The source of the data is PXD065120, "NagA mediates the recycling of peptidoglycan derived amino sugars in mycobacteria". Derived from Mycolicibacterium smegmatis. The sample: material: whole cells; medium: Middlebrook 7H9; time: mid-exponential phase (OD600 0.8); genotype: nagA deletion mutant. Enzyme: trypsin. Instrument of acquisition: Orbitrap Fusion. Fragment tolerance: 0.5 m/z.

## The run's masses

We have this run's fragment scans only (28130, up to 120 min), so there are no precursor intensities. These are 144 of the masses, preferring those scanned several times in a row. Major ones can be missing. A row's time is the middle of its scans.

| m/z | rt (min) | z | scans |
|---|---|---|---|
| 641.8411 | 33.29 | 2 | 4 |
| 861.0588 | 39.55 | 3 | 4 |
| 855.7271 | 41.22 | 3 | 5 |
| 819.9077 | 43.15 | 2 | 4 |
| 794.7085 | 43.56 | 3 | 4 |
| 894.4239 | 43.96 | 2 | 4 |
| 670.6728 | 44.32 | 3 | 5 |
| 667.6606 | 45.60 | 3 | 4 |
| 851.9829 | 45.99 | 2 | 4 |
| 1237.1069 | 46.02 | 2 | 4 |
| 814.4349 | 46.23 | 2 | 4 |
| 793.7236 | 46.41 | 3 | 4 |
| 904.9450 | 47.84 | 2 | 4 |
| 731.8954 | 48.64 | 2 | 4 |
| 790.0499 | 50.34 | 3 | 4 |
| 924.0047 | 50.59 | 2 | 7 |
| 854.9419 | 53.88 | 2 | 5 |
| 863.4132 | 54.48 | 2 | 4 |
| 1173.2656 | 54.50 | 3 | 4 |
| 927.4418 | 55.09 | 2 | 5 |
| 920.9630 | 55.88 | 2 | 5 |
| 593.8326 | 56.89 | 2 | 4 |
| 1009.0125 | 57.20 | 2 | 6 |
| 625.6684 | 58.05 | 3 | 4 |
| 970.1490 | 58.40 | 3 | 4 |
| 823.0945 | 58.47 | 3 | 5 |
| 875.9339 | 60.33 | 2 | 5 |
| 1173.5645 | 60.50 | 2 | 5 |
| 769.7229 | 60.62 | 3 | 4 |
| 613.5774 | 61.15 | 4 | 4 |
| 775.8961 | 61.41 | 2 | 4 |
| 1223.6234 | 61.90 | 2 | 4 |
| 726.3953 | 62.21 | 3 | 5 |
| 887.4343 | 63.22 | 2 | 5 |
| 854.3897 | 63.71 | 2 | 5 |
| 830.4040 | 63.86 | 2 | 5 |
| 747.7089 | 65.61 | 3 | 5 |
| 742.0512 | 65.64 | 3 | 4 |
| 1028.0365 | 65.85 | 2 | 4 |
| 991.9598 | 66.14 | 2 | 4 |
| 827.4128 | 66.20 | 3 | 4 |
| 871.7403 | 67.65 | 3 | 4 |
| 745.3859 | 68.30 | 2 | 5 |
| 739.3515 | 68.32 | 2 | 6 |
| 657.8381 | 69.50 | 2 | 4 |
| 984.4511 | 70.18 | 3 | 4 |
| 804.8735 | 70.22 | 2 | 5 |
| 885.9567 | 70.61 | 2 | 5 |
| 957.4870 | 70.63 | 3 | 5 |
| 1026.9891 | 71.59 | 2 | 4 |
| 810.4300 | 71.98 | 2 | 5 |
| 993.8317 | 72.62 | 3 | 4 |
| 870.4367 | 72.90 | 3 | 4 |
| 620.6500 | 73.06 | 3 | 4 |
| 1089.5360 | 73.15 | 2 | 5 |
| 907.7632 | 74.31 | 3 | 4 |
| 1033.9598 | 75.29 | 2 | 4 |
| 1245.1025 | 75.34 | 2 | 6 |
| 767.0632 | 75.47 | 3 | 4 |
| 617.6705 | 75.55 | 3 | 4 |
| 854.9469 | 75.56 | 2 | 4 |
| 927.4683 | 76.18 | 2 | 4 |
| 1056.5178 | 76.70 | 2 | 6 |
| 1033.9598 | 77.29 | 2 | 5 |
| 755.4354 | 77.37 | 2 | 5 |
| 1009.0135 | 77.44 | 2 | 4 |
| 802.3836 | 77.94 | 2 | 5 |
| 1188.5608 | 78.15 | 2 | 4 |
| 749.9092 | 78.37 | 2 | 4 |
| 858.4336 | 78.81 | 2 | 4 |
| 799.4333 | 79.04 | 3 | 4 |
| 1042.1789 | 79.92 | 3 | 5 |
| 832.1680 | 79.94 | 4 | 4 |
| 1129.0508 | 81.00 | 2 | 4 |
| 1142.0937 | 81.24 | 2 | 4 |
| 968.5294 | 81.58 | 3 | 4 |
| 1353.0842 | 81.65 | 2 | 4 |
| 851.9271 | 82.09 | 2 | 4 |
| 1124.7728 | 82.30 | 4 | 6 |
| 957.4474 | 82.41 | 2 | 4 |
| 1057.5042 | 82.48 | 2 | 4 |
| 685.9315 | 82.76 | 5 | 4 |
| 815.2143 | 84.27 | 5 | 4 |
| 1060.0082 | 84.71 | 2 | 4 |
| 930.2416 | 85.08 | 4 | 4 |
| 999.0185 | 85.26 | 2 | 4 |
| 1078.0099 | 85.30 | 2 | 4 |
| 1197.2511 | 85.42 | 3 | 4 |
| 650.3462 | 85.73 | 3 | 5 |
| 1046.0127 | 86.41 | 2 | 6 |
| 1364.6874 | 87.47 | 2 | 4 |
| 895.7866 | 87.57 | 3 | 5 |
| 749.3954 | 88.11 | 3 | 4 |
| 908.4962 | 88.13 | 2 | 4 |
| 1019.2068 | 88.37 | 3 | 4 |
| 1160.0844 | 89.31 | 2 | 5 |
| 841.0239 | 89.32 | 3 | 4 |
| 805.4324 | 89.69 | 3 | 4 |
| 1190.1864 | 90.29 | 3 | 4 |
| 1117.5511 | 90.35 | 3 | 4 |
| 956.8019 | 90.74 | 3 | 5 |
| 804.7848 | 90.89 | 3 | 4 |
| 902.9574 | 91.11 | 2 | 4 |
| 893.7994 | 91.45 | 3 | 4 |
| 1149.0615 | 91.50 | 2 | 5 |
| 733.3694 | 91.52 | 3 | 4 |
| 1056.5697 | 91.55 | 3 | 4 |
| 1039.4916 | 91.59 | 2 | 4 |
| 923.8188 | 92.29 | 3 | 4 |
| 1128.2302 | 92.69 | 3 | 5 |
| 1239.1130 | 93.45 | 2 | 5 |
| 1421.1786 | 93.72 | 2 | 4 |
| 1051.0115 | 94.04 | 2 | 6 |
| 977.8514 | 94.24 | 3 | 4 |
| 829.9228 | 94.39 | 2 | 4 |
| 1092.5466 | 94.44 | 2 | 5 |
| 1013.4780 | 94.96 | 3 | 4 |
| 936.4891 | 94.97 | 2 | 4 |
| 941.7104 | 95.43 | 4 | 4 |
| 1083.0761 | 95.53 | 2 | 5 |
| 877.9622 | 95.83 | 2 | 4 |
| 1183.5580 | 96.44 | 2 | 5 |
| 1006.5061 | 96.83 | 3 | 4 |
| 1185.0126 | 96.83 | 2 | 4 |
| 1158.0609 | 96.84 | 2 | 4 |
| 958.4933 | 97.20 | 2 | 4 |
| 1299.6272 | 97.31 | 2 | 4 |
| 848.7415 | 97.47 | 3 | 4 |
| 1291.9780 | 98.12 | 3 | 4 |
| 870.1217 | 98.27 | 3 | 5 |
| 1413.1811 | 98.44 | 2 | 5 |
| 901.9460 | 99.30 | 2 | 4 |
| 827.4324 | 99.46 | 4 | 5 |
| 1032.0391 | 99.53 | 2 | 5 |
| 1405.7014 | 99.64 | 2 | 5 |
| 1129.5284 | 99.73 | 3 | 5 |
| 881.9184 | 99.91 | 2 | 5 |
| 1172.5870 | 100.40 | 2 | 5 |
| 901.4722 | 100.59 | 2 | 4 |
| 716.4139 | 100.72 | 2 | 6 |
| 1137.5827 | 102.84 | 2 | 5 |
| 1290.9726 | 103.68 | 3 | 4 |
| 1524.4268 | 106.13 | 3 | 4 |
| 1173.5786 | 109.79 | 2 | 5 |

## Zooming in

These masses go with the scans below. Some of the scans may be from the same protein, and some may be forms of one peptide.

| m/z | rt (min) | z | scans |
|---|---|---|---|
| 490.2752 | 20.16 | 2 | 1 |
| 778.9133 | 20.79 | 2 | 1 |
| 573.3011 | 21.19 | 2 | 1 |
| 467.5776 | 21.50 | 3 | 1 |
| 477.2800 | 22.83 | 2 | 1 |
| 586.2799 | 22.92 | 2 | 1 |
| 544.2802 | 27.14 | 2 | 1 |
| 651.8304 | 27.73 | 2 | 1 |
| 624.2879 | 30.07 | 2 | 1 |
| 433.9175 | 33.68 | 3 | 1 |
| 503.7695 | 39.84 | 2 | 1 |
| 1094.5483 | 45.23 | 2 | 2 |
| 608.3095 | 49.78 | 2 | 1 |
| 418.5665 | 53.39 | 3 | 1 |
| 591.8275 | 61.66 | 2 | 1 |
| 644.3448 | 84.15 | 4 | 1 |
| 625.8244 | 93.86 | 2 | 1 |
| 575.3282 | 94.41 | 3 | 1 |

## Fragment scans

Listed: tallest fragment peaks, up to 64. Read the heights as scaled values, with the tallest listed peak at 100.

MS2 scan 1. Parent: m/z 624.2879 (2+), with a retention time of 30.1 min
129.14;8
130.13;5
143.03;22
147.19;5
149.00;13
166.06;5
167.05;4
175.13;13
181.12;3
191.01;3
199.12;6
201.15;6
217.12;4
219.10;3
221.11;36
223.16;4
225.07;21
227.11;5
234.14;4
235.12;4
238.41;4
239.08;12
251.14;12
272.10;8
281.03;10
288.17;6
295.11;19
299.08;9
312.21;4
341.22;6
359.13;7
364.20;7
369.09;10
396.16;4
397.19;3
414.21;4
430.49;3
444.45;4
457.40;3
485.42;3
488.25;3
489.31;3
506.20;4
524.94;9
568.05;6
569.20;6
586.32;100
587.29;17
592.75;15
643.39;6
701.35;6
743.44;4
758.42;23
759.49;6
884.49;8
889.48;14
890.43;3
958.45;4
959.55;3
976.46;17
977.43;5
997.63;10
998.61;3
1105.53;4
ID: AAESMGDPSNLR (0.99)
Identified fragments:
- y5, 586.32
- y7, 758.42
- b2, 143.03
- y5 M+1, 587.29
- y9, 976.46
- y8, 889.48
- y1, 175.13
- b3, 272.10
- b4, 359.13
- y2, 288.17
- b4-H2O, 341.22
- y6, 701.35
- y7 M+1, 759.49
- y9 M+1, 977.43
- y10, 1105.53
- y9-H2O, 958.45
- y8 M+1, 890.43
- y4, 489.31
- y9-H2O M+1, 959.55

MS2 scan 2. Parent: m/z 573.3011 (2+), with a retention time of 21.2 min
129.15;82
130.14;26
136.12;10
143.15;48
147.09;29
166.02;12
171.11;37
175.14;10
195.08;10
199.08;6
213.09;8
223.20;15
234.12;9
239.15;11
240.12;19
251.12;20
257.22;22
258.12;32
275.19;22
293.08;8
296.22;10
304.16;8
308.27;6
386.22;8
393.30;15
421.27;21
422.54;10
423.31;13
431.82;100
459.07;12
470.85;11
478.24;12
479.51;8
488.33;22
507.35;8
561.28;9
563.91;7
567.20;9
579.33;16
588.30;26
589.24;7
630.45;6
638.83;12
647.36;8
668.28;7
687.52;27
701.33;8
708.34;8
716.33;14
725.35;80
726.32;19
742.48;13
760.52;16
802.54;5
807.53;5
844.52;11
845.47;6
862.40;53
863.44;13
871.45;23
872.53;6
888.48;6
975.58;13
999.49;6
ID: AVIHGTYEQK (0.99)
Identified fragments:
- y7 2+, 431.82
- y1-H2O, 129.15
- y6, 725.35
- y7, 862.40
- a2, 143.15
- b2, 171.11
- y2-NH3, 258.12
- y1, 147.09
- b8, 871.45
- y2-H2O, 257.22
- y8 2+, 488.33
- y2, 275.19
- b4, 421.27
- y6 M+1, 726.32
- b6, 579.33
- a4, 393.30
- y8, 975.58
- b7, 742.48
- y7 M+1, 863.44
- b5, 478.24
- Y immonium, 136.12
- y4, 567.20
- b6-H2O, 561.28
- y3-H2O, 386.22
- y6-NH3, 708.34
- y5, 668.28
- b9, 999.49
- b8 M+1, 872.53

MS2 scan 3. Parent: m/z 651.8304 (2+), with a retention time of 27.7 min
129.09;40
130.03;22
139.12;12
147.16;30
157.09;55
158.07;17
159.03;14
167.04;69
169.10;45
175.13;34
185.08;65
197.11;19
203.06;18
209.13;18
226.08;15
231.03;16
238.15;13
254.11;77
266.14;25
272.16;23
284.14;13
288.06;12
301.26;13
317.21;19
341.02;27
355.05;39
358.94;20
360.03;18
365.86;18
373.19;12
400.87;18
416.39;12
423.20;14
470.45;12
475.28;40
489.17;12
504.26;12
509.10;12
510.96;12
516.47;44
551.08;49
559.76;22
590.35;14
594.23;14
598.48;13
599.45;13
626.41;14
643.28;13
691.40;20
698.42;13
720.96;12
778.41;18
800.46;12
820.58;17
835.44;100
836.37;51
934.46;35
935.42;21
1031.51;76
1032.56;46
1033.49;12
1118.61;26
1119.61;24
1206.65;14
ID: PATTDTADEILR (0.85)
Identified fragments:
- y1-H2O, 157.09
- b2, 169.10
- y1, 175.13
- y6 2+, 358.94
- y6-H2O, 698.42
- y2, 288.06
- y7-NH3, 800.46

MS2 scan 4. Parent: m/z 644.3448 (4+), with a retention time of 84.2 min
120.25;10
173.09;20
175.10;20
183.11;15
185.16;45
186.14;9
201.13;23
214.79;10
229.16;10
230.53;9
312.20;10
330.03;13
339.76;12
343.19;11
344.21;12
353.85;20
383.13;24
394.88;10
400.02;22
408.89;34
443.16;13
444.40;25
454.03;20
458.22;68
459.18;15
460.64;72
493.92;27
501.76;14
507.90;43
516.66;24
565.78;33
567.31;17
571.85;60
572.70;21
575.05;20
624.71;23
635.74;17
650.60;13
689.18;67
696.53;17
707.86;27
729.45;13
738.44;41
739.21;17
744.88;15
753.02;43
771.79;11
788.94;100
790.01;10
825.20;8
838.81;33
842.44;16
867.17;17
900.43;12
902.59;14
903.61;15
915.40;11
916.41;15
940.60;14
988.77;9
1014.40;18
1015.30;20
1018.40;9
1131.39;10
ID: LVGLHSHIGSQIFDVAGFEIAAHR (0.99)
Identified fragments:
- a2, 185.16
- b14 2+, 753.02
- b11 2+, 565.78
- b20 3+, 707.86
- y3 or b4, 383.13
- y4, 454.03
- y1, 175.10
- y5, 567.31
- y17 2+, 916.41
- y8, 900.43
- y2, 312.20

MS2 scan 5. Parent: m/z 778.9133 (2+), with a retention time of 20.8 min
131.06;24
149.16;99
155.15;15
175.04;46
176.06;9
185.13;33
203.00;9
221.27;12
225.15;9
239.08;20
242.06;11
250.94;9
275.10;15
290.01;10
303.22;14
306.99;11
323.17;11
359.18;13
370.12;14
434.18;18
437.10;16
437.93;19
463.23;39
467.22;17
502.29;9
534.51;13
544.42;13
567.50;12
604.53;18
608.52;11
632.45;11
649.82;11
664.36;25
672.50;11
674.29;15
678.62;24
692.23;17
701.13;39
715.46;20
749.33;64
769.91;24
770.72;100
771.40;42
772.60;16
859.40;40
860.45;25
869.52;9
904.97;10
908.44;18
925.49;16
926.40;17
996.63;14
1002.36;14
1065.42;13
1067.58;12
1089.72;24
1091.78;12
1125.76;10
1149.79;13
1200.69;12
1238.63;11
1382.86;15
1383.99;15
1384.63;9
ID: RYIGAAPPAGHGPHR (0.90)
Identified fragments:
- precursor-NH3 2+, 770.72
- y1, 175.04
- y9 2+, 463.23
- y14 2+, 701.13
- precursor-H2O 2+, 769.91
- y9-NH3, 908.44
- y9, 925.49
- b14, 1382.86
- b14 M+1, 1383.99
- y10, 996.63
- b2-NH3, 303.22
- y11 2+, 534.51
- b5-NH3, 544.42
- y11, 1067.58
- b6, 632.45

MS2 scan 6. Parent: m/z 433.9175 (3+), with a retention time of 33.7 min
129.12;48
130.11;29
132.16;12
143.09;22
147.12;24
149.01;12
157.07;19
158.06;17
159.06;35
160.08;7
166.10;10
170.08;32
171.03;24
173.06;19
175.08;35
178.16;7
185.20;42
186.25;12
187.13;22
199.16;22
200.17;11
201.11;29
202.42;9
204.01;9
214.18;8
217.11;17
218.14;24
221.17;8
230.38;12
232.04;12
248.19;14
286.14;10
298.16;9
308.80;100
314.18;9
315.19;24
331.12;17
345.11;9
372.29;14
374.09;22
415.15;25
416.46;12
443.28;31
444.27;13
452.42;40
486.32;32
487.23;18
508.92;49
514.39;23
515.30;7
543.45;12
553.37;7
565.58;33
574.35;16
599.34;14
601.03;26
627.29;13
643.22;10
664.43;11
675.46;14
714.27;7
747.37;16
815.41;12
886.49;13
ID: VAILATDGVERR (0.99)
Identified fragments:
- y5 2+, 308.80
- y9 2+, 508.92
- y8 2+, 452.42
- y1, 175.08
- y10 2+, 565.58
- y3-NH3 or y8-H2O 2+, 443.28
- y11 2+, 601.03
- a2, 143.09
- y2, 331.12
- y5-NH3, 599.34
- y2-NH3, 314.18
- y6-NH3, 714.27

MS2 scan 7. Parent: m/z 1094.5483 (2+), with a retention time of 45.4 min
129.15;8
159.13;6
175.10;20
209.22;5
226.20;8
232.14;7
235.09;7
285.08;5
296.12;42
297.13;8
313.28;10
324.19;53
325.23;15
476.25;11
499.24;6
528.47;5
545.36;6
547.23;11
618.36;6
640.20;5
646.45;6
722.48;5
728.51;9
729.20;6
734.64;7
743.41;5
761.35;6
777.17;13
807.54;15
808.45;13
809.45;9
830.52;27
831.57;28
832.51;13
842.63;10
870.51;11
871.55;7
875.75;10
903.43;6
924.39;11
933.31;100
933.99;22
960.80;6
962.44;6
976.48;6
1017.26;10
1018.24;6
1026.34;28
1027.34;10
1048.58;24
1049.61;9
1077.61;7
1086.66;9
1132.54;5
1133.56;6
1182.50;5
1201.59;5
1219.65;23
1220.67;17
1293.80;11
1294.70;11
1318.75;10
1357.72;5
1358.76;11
ID: HWPQSPHVSAVNSGVESLTR (0.99)
Identified fragments:
- y18 2+, 933.31
- b2, 324.19
- a2, 296.12
- y19 2+, 1026.34
- y8-H2O, 830.52
- y12, 1219.65
- y1, 175.10
- y12 M+1, 1220.67
- y15 2+, 777.17
- y4, 476.25
- b7, 870.51
- y19-H2O 2+, 1017.26
- y13, 1318.75
- y14 2+, 728.51
- b7 M+1, 871.55
- y9, 962.44
- b5-H2O, 618.36
- y7, 761.35
- W immonium, 159.13
- y7-H2O, 743.41
- y12-H2O, 1201.59
- y11, 1132.54

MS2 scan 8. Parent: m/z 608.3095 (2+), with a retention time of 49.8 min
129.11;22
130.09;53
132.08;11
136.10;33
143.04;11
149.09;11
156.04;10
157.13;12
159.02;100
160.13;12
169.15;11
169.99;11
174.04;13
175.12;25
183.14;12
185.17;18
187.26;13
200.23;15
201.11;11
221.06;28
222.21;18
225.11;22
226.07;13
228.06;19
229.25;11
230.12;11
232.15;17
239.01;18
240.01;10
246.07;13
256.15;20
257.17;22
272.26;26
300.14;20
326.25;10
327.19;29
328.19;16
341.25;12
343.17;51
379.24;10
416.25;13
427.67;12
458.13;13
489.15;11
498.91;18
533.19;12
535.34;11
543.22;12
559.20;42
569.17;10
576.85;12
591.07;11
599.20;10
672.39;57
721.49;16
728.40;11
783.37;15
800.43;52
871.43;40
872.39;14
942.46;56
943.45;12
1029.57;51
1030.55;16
ID: WSAAQLTDAPR (0.99)
Identified fragments:
- y6, 672.39
- y9, 942.46
- y7, 800.43
- y10, 1029.57
- y3, 343.17
- y5, 559.20
- y8, 871.43
- b3-H2O, 327.19
- y2, 272.26
- y1, 175.12
- b2-H2O, 256.15
- y10 M+1, 1030.55
- y7-NH3, 783.37
- y8 M+1, 872.39
- b4, 416.25
- a2, 246.07
- y4, 458.13
- y1-H2O, 157.13
- y9 M+1, 943.45
- precursor-H2O 2+, 599.20

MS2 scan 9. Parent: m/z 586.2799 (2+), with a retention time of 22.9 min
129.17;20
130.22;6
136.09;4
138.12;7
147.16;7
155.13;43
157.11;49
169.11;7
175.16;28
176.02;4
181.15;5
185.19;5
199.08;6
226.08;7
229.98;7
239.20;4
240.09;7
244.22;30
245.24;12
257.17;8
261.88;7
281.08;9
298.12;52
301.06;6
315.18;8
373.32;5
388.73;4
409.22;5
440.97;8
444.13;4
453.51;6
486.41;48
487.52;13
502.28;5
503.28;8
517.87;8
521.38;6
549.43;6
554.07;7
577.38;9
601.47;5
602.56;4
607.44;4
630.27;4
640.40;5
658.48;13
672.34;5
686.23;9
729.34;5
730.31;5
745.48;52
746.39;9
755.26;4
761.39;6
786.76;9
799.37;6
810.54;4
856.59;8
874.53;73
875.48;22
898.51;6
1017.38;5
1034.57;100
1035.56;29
ID: HC[+57.0215]ESGDIVVR (0.99)
Identified fragments:
- y9, 1034.57
- y8, 874.53
- y7, 745.48
- b2, 298.12
- y1-H2O, 157.11
- y4, 486.41
- y9 M+1, 1035.56
- y1, 175.16
- y8 M+1, 875.48
- y4 M+1, 487.52
- y6, 658.48
- y7 M+1, 746.39
- b2-NH3, 281.08
- b6, 686.23
- precursor-H2O 2+, 577.38
- y2-NH3, 257.17
- y8-H2O, 856.59
- y9 2+, 517.87
- b8, 898.51
- b7, 799.37
- y3, 373.32
- y5, 601.47
- b3-H2O, 409.22
- y6-H2O, 640.40

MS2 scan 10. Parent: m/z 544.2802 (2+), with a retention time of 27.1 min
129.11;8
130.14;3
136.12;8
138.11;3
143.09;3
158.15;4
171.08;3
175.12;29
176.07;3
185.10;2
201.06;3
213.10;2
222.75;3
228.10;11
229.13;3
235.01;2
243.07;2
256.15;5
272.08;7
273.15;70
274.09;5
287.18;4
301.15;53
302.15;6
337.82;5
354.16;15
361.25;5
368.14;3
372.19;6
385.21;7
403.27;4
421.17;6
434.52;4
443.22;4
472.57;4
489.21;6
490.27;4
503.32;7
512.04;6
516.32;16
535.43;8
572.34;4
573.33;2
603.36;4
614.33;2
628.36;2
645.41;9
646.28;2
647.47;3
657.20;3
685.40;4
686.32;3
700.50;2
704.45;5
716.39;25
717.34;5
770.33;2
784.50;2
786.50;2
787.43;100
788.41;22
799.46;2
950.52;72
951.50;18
ID: HYAAELVER (0.99)
Identified fragments:
- y7, 787.43
- y8, 950.52
- a2, 273.15
- b2, 301.15
- y1, 175.12
- y6, 716.39
- y7 M+1, 788.41
- y8 M+1, 951.50
- y4, 516.32
- b3-H2O, 354.16
- y5, 645.41
- Y immonium, 136.12
- b3, 372.19
- y6 M+1, 717.34
- y3, 403.27
- b6, 685.40
- y1-NH3, 158.15
- b5, 572.34
- b4, 443.22
- y2-NH3, 287.18
- y5-NH3, 628.36
- y5 M+1, 646.28
- b7, 784.50
- b5 M+1, 573.33

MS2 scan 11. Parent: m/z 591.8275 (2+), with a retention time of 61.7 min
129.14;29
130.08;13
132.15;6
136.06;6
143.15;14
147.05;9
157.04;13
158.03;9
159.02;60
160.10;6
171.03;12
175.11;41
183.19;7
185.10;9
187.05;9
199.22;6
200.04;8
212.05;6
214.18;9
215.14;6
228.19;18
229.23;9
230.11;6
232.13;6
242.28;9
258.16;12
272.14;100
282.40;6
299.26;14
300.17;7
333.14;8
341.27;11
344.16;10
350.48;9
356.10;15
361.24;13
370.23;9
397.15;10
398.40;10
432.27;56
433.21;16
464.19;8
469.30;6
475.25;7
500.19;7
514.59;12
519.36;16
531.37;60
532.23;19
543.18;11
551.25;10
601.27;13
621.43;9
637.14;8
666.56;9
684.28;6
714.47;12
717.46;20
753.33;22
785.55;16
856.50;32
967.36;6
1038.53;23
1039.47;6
ID: GLGVAAIDVDPR (0.99)
Identified fragments:
- y2, 272.14
- y1, 175.11
- y8, 856.50
- b3, 228.19
- y7, 785.55
- a4, 299.26
- a2, 143.15
- y5, 601.27
- y1-H2O, 157.04
- b2, 171.03
- y6, 714.47
- b5, 398.40
- a5 or y3-NH3, 370.23
- a3, 200.04

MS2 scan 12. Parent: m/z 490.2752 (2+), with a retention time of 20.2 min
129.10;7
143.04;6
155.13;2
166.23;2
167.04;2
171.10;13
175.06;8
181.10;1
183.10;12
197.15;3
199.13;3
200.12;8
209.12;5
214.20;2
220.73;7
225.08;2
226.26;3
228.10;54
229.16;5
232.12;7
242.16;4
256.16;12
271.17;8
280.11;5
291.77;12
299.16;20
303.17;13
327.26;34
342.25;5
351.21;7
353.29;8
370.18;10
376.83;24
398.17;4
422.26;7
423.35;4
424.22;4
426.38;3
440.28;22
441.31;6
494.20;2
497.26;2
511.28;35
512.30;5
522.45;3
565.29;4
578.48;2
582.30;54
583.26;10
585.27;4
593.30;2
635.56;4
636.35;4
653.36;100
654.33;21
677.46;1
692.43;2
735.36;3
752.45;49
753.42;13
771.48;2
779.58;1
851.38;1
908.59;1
ID: AGVVAAAHAGR (0.99)
Identified fragments:
- y7, 653.36
- y6, 582.30
- b3, 228.10
- y8, 752.45
- y5, 511.28
- b4 or y7 2+, 327.26
- y8 2+, 376.83
- y4, 440.28
- y7 M+1, 654.33
- a4, 299.16
- y3, 303.17
- y8 M+1, 753.42
- y5 2+, 256.16
- y6 2+, 291.77
- y6 M+1, 583.26
- y1, 175.06
- a3, 200.12
- y4-H2O, 422.26
- b2, 129.10
- y2, 232.12
- b5, 398.17
- y6-NH3, 565.29
- y8-NH3, 735.36
- y9 2+, 426.38
- b7-H2O, 522.45
- y5-NH3, 494.20
- b8, 677.46

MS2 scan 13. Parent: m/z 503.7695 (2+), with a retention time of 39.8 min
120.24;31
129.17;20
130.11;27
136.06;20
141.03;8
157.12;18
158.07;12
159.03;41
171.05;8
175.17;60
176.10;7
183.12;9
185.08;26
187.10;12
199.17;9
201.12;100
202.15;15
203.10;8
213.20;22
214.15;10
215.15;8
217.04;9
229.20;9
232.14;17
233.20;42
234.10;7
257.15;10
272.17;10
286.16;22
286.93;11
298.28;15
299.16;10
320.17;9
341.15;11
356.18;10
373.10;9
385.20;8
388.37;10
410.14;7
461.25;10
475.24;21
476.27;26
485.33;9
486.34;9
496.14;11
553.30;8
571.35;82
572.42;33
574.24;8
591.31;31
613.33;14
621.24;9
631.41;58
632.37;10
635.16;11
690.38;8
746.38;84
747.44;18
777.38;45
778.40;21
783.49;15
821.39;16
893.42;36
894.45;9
ID: IFDGVSNVR (0.99)
Identified fragments:
- y7, 746.38
- y1, 175.17
- y6, 631.41
- a2, 233.20
- y8, 893.42
- F immonium, 120.24
- y4, 475.24
- y7 M+1, 747.44
- y1-H2O, 157.12
- y6-H2O, 613.33
- y2-NH3, 257.15
- y6 M+1, 632.37
- y3, 388.37
- y8 M+1, 894.45
- y5, 574.24

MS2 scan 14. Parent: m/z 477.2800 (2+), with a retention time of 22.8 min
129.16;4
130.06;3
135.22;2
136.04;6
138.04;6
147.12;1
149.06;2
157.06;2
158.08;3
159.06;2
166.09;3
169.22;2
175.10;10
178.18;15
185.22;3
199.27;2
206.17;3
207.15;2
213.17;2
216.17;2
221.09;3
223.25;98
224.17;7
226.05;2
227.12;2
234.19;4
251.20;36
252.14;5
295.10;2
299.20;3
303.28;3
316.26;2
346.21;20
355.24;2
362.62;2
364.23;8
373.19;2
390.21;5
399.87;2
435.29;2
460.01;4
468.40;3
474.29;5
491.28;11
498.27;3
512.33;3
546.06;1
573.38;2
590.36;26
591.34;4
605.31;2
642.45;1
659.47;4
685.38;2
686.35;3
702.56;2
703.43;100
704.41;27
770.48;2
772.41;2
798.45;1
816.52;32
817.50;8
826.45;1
ID: HILVTGGTR (0.99)
Identified fragments:
- y7, 703.43
- a2, 223.25
- b2, 251.20
- y8, 816.52
- y7 M+1, 704.41
- y6, 590.36
- b3-H2O, 346.21
- y5, 491.28
- y1, 175.10
- b3, 364.23
- y8 M+1, 817.50
- y5-NH3, 474.29
- y4, 390.21
- y6 M+1, 591.34
- y7-NH3, 686.35
- y1-NH3, 158.08
- precursor-H2O 2+, 468.40
- a4, 435.29
- y3-NH3, 316.26
- y1-H2O, 157.06
- y7-H2O, 685.38
- y4-NH3, 373.19

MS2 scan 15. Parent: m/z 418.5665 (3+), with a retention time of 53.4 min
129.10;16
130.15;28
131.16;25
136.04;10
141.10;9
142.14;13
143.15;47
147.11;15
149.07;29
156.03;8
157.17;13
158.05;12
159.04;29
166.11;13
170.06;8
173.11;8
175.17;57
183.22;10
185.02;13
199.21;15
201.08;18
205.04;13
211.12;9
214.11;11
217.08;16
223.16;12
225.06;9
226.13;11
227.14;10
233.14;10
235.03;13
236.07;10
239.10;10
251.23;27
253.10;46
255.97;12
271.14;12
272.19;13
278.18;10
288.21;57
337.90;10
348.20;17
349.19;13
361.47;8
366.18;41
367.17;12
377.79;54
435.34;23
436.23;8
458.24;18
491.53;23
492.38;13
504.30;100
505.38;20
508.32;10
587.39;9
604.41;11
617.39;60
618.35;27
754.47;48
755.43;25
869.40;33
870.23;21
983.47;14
ID: TGIIDHLSEIR (0.99)
Identified fragments:
- y4, 504.30
- y5, 617.39
- y2, 288.21
- y1, 175.17
- y6 2+, 377.79
- y6, 754.47
- y9 3+, 366.18
- y7, 869.40
- b2, 159.04
- y5 M+1, 618.35
- y6 M+1, 755.43
- y7 2+, 435.34
- y7 M+1, 870.23
- y4 M+1, 505.38
- b3, 272.19
- y1-H2O, 157.17
- b2-H2O, 141.10

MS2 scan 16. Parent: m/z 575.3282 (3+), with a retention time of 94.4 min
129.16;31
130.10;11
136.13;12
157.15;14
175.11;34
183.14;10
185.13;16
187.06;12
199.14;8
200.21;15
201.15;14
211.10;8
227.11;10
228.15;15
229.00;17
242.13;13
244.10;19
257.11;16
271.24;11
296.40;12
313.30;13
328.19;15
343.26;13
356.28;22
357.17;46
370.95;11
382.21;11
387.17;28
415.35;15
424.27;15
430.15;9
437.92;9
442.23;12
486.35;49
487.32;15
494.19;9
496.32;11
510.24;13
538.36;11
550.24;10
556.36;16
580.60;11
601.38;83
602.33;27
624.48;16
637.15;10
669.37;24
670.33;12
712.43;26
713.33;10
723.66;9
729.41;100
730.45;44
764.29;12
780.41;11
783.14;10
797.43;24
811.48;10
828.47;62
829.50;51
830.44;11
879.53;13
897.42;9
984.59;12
ID: LDQIAGAAGVVQDVLVR (0.99)
Identified fragments:
- y6, 729.41
- y5, 601.38
- y7, 828.47
- y4, 486.35
- b3, 357.17
- y6 M+1, 730.45
- y1, 175.11
- y3, 387.17
- y5 M+1, 602.33
- b7, 669.37
- b9, 797.43
- y2-NH3, 257.11
- y4 M+1, 487.32
- y1-H2O, 157.15
- y9, 984.59
- b7 M+1, 670.33
- a4, 442.23
- b8 2+, 370.95
- y7-NH3, 811.48
- b2-H2O, 211.10

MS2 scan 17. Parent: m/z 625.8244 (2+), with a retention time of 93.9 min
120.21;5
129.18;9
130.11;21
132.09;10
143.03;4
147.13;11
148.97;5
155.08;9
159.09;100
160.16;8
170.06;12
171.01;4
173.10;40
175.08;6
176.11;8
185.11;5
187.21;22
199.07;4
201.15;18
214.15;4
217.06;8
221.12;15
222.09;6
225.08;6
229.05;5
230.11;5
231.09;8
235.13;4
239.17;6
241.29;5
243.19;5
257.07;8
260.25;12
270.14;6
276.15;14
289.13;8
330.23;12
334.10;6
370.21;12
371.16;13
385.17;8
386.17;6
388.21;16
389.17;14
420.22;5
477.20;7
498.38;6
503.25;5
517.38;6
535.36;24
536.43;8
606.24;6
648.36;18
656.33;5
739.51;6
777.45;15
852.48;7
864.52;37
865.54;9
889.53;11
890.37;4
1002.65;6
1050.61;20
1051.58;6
ID: AEWSELFQLK (0.99)
Identified fragments:
- W immonium, 159.09
- a2, 173.10
- y7, 864.52
- y4, 535.36
- y1-NH3, 130.11
- y8, 1050.61
- b2, 201.15
- y5, 648.36
- y3, 388.21
- y6, 777.45
- y3-H2O or b3-NH3, 370.21
- y2, 260.25
- y1, 147.13
- y1-H2O, 129.18
- y7 M+1, 865.54
- y4 M+1, 536.43
- y4-H2O, 517.38
- y8 M+1, 1051.58
- F immonium, 120.21
- y2-NH3, 243.19

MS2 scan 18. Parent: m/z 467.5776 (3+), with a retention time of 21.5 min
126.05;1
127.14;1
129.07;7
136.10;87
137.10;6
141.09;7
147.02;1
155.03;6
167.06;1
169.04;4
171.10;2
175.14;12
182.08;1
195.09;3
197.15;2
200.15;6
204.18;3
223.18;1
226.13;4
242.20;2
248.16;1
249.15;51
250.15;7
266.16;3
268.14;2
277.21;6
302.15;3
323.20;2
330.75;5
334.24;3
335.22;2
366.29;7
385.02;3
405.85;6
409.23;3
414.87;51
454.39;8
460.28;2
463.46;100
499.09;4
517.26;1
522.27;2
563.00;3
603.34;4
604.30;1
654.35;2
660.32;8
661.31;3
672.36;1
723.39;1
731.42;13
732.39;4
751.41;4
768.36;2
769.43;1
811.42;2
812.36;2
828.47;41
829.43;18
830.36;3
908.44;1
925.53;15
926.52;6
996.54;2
Against scan 5, the neutral mass is about 156.10 Da lighter. The peaks in common include scan 5's y1, y9, y9 2+ and y10.
ID: YIGAAPPAGHGPHR (0.99)
Identified fragments:
- y9 2+, 463.46
- Y immonium, 136.10
- y8 2+, 414.87
- a2, 249.15
- y8, 828.47
- y8 M+1, 829.43
- y9, 925.53
- y7, 731.42
- y1, 175.14
- y6, 660.32
- y7 2+, 366.29
- b2, 277.21
- y9 M+1, 926.52
- y6 2+, 330.75
- y7 M+1, 732.39
- y5, 603.34
- y12 2+, 563.00
- y6 M+1, 661.31
- b3, 334.24
- y3, 409.23
- y8-NH3, 811.42
- y8-NH3 M+1, 812.36
- y10, 996.54
- y5 M+1, 604.30

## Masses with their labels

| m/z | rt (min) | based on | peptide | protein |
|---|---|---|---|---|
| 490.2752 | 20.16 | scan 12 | AGVVAAAHAGR | Purine nucleoside phosphorylase (A0R010) |
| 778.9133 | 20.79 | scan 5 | RYIGAAPPAGHGPHR | Phospholipid-binding protein, PBP family (A0QZZ0) |
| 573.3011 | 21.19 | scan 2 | AVIHGTYEQK | Phospholipid-binding protein, PBP family (A0QZZ0) |
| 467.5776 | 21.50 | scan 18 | YIGAAPPAGHGPHR | Phospholipid-binding protein, PBP family (A0QZZ0) |
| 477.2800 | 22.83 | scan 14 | HILVTGGTR | Short-chain dehydrogenase/reductase SDR (I7GCW9) |
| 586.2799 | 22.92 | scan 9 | HC[+57.0215]ESGDIVVR | lysA |
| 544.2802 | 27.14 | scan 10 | HYAAELVER | Short-chain dehydrogenase/reductase SDR (I7GCW9) |
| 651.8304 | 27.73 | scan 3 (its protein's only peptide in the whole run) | PATTDTADEILR | Transcriptional regulatory protein (A0R701) (rests on one peptide) |
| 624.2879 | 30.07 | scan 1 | AAESMGDPSNLR | Short-chain dehydrogenase/reductase SDR (I7GCW9) |
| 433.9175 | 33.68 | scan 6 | VAILATDGVERR | Intracellular protease, PfpI family protein (A0QPV9) |
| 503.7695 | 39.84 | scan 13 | IFDGVSNVR | MSMEG_0836 |
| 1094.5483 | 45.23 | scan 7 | HWPQSPHVSAVNSGVESLTR | Short-chain dehydrogenase/reductase SDR (I7GCW9) |
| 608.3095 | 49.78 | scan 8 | WSAAQLTDAPR | MSMEG_0836 |
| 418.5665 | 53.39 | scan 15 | TGIIDHLSEIR | MSMEG_0836 |
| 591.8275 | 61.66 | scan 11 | GLGVAAIDVDPR | Purine nucleoside phosphorylase (A0R010) |
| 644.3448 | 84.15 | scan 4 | LVGLHSHIGSQIFDVAGFEIAAHR | lysA |
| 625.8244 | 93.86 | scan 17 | AEWSELFQLK | Short-chain dehydrogenase/reductase SDR (I7GCW9) |
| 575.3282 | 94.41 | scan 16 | LDQIAGAAGVVQDVLVR | lysA |

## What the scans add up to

- Scans 1, 7, 10, 14 and 17: 5 peptides of Short-chain dehydrogenase/reductase SDR (MSMEI_4026, I7GCW9). These scans cover residues 9-17, 47-58, 104-113 and 145-173 of its 260 residues.
- Scans 2, 5 and 18: 3 peptides of Phospholipid-binding protein, PBP family (MSMEG_4199, A0QZZ0). These scans cover residues 114-128 and 164-173 of its 173 residues.
- Scans 4, 9 and 16: 3 peptides of Diaminopimelate decarboxylase (lysA, Q9X5M1). These scans cover residues 170-186, 232-255 and 399-408 of its 474 residues.
- Scans 8, 13 and 15: 3 peptides of Putative glutamate--cysteine ligase 2-1 (MSMEG_0836, A0QQQ2). These scans cover residues 108-118, 217-227 and 243-251 of its 376 residues.
- Scans 11 and 12: 2 peptides of Purine nucleoside phosphorylase (MSMEG_4221, A0R010). These scans cover residues 107-117 and 195-206 of its 237 residues.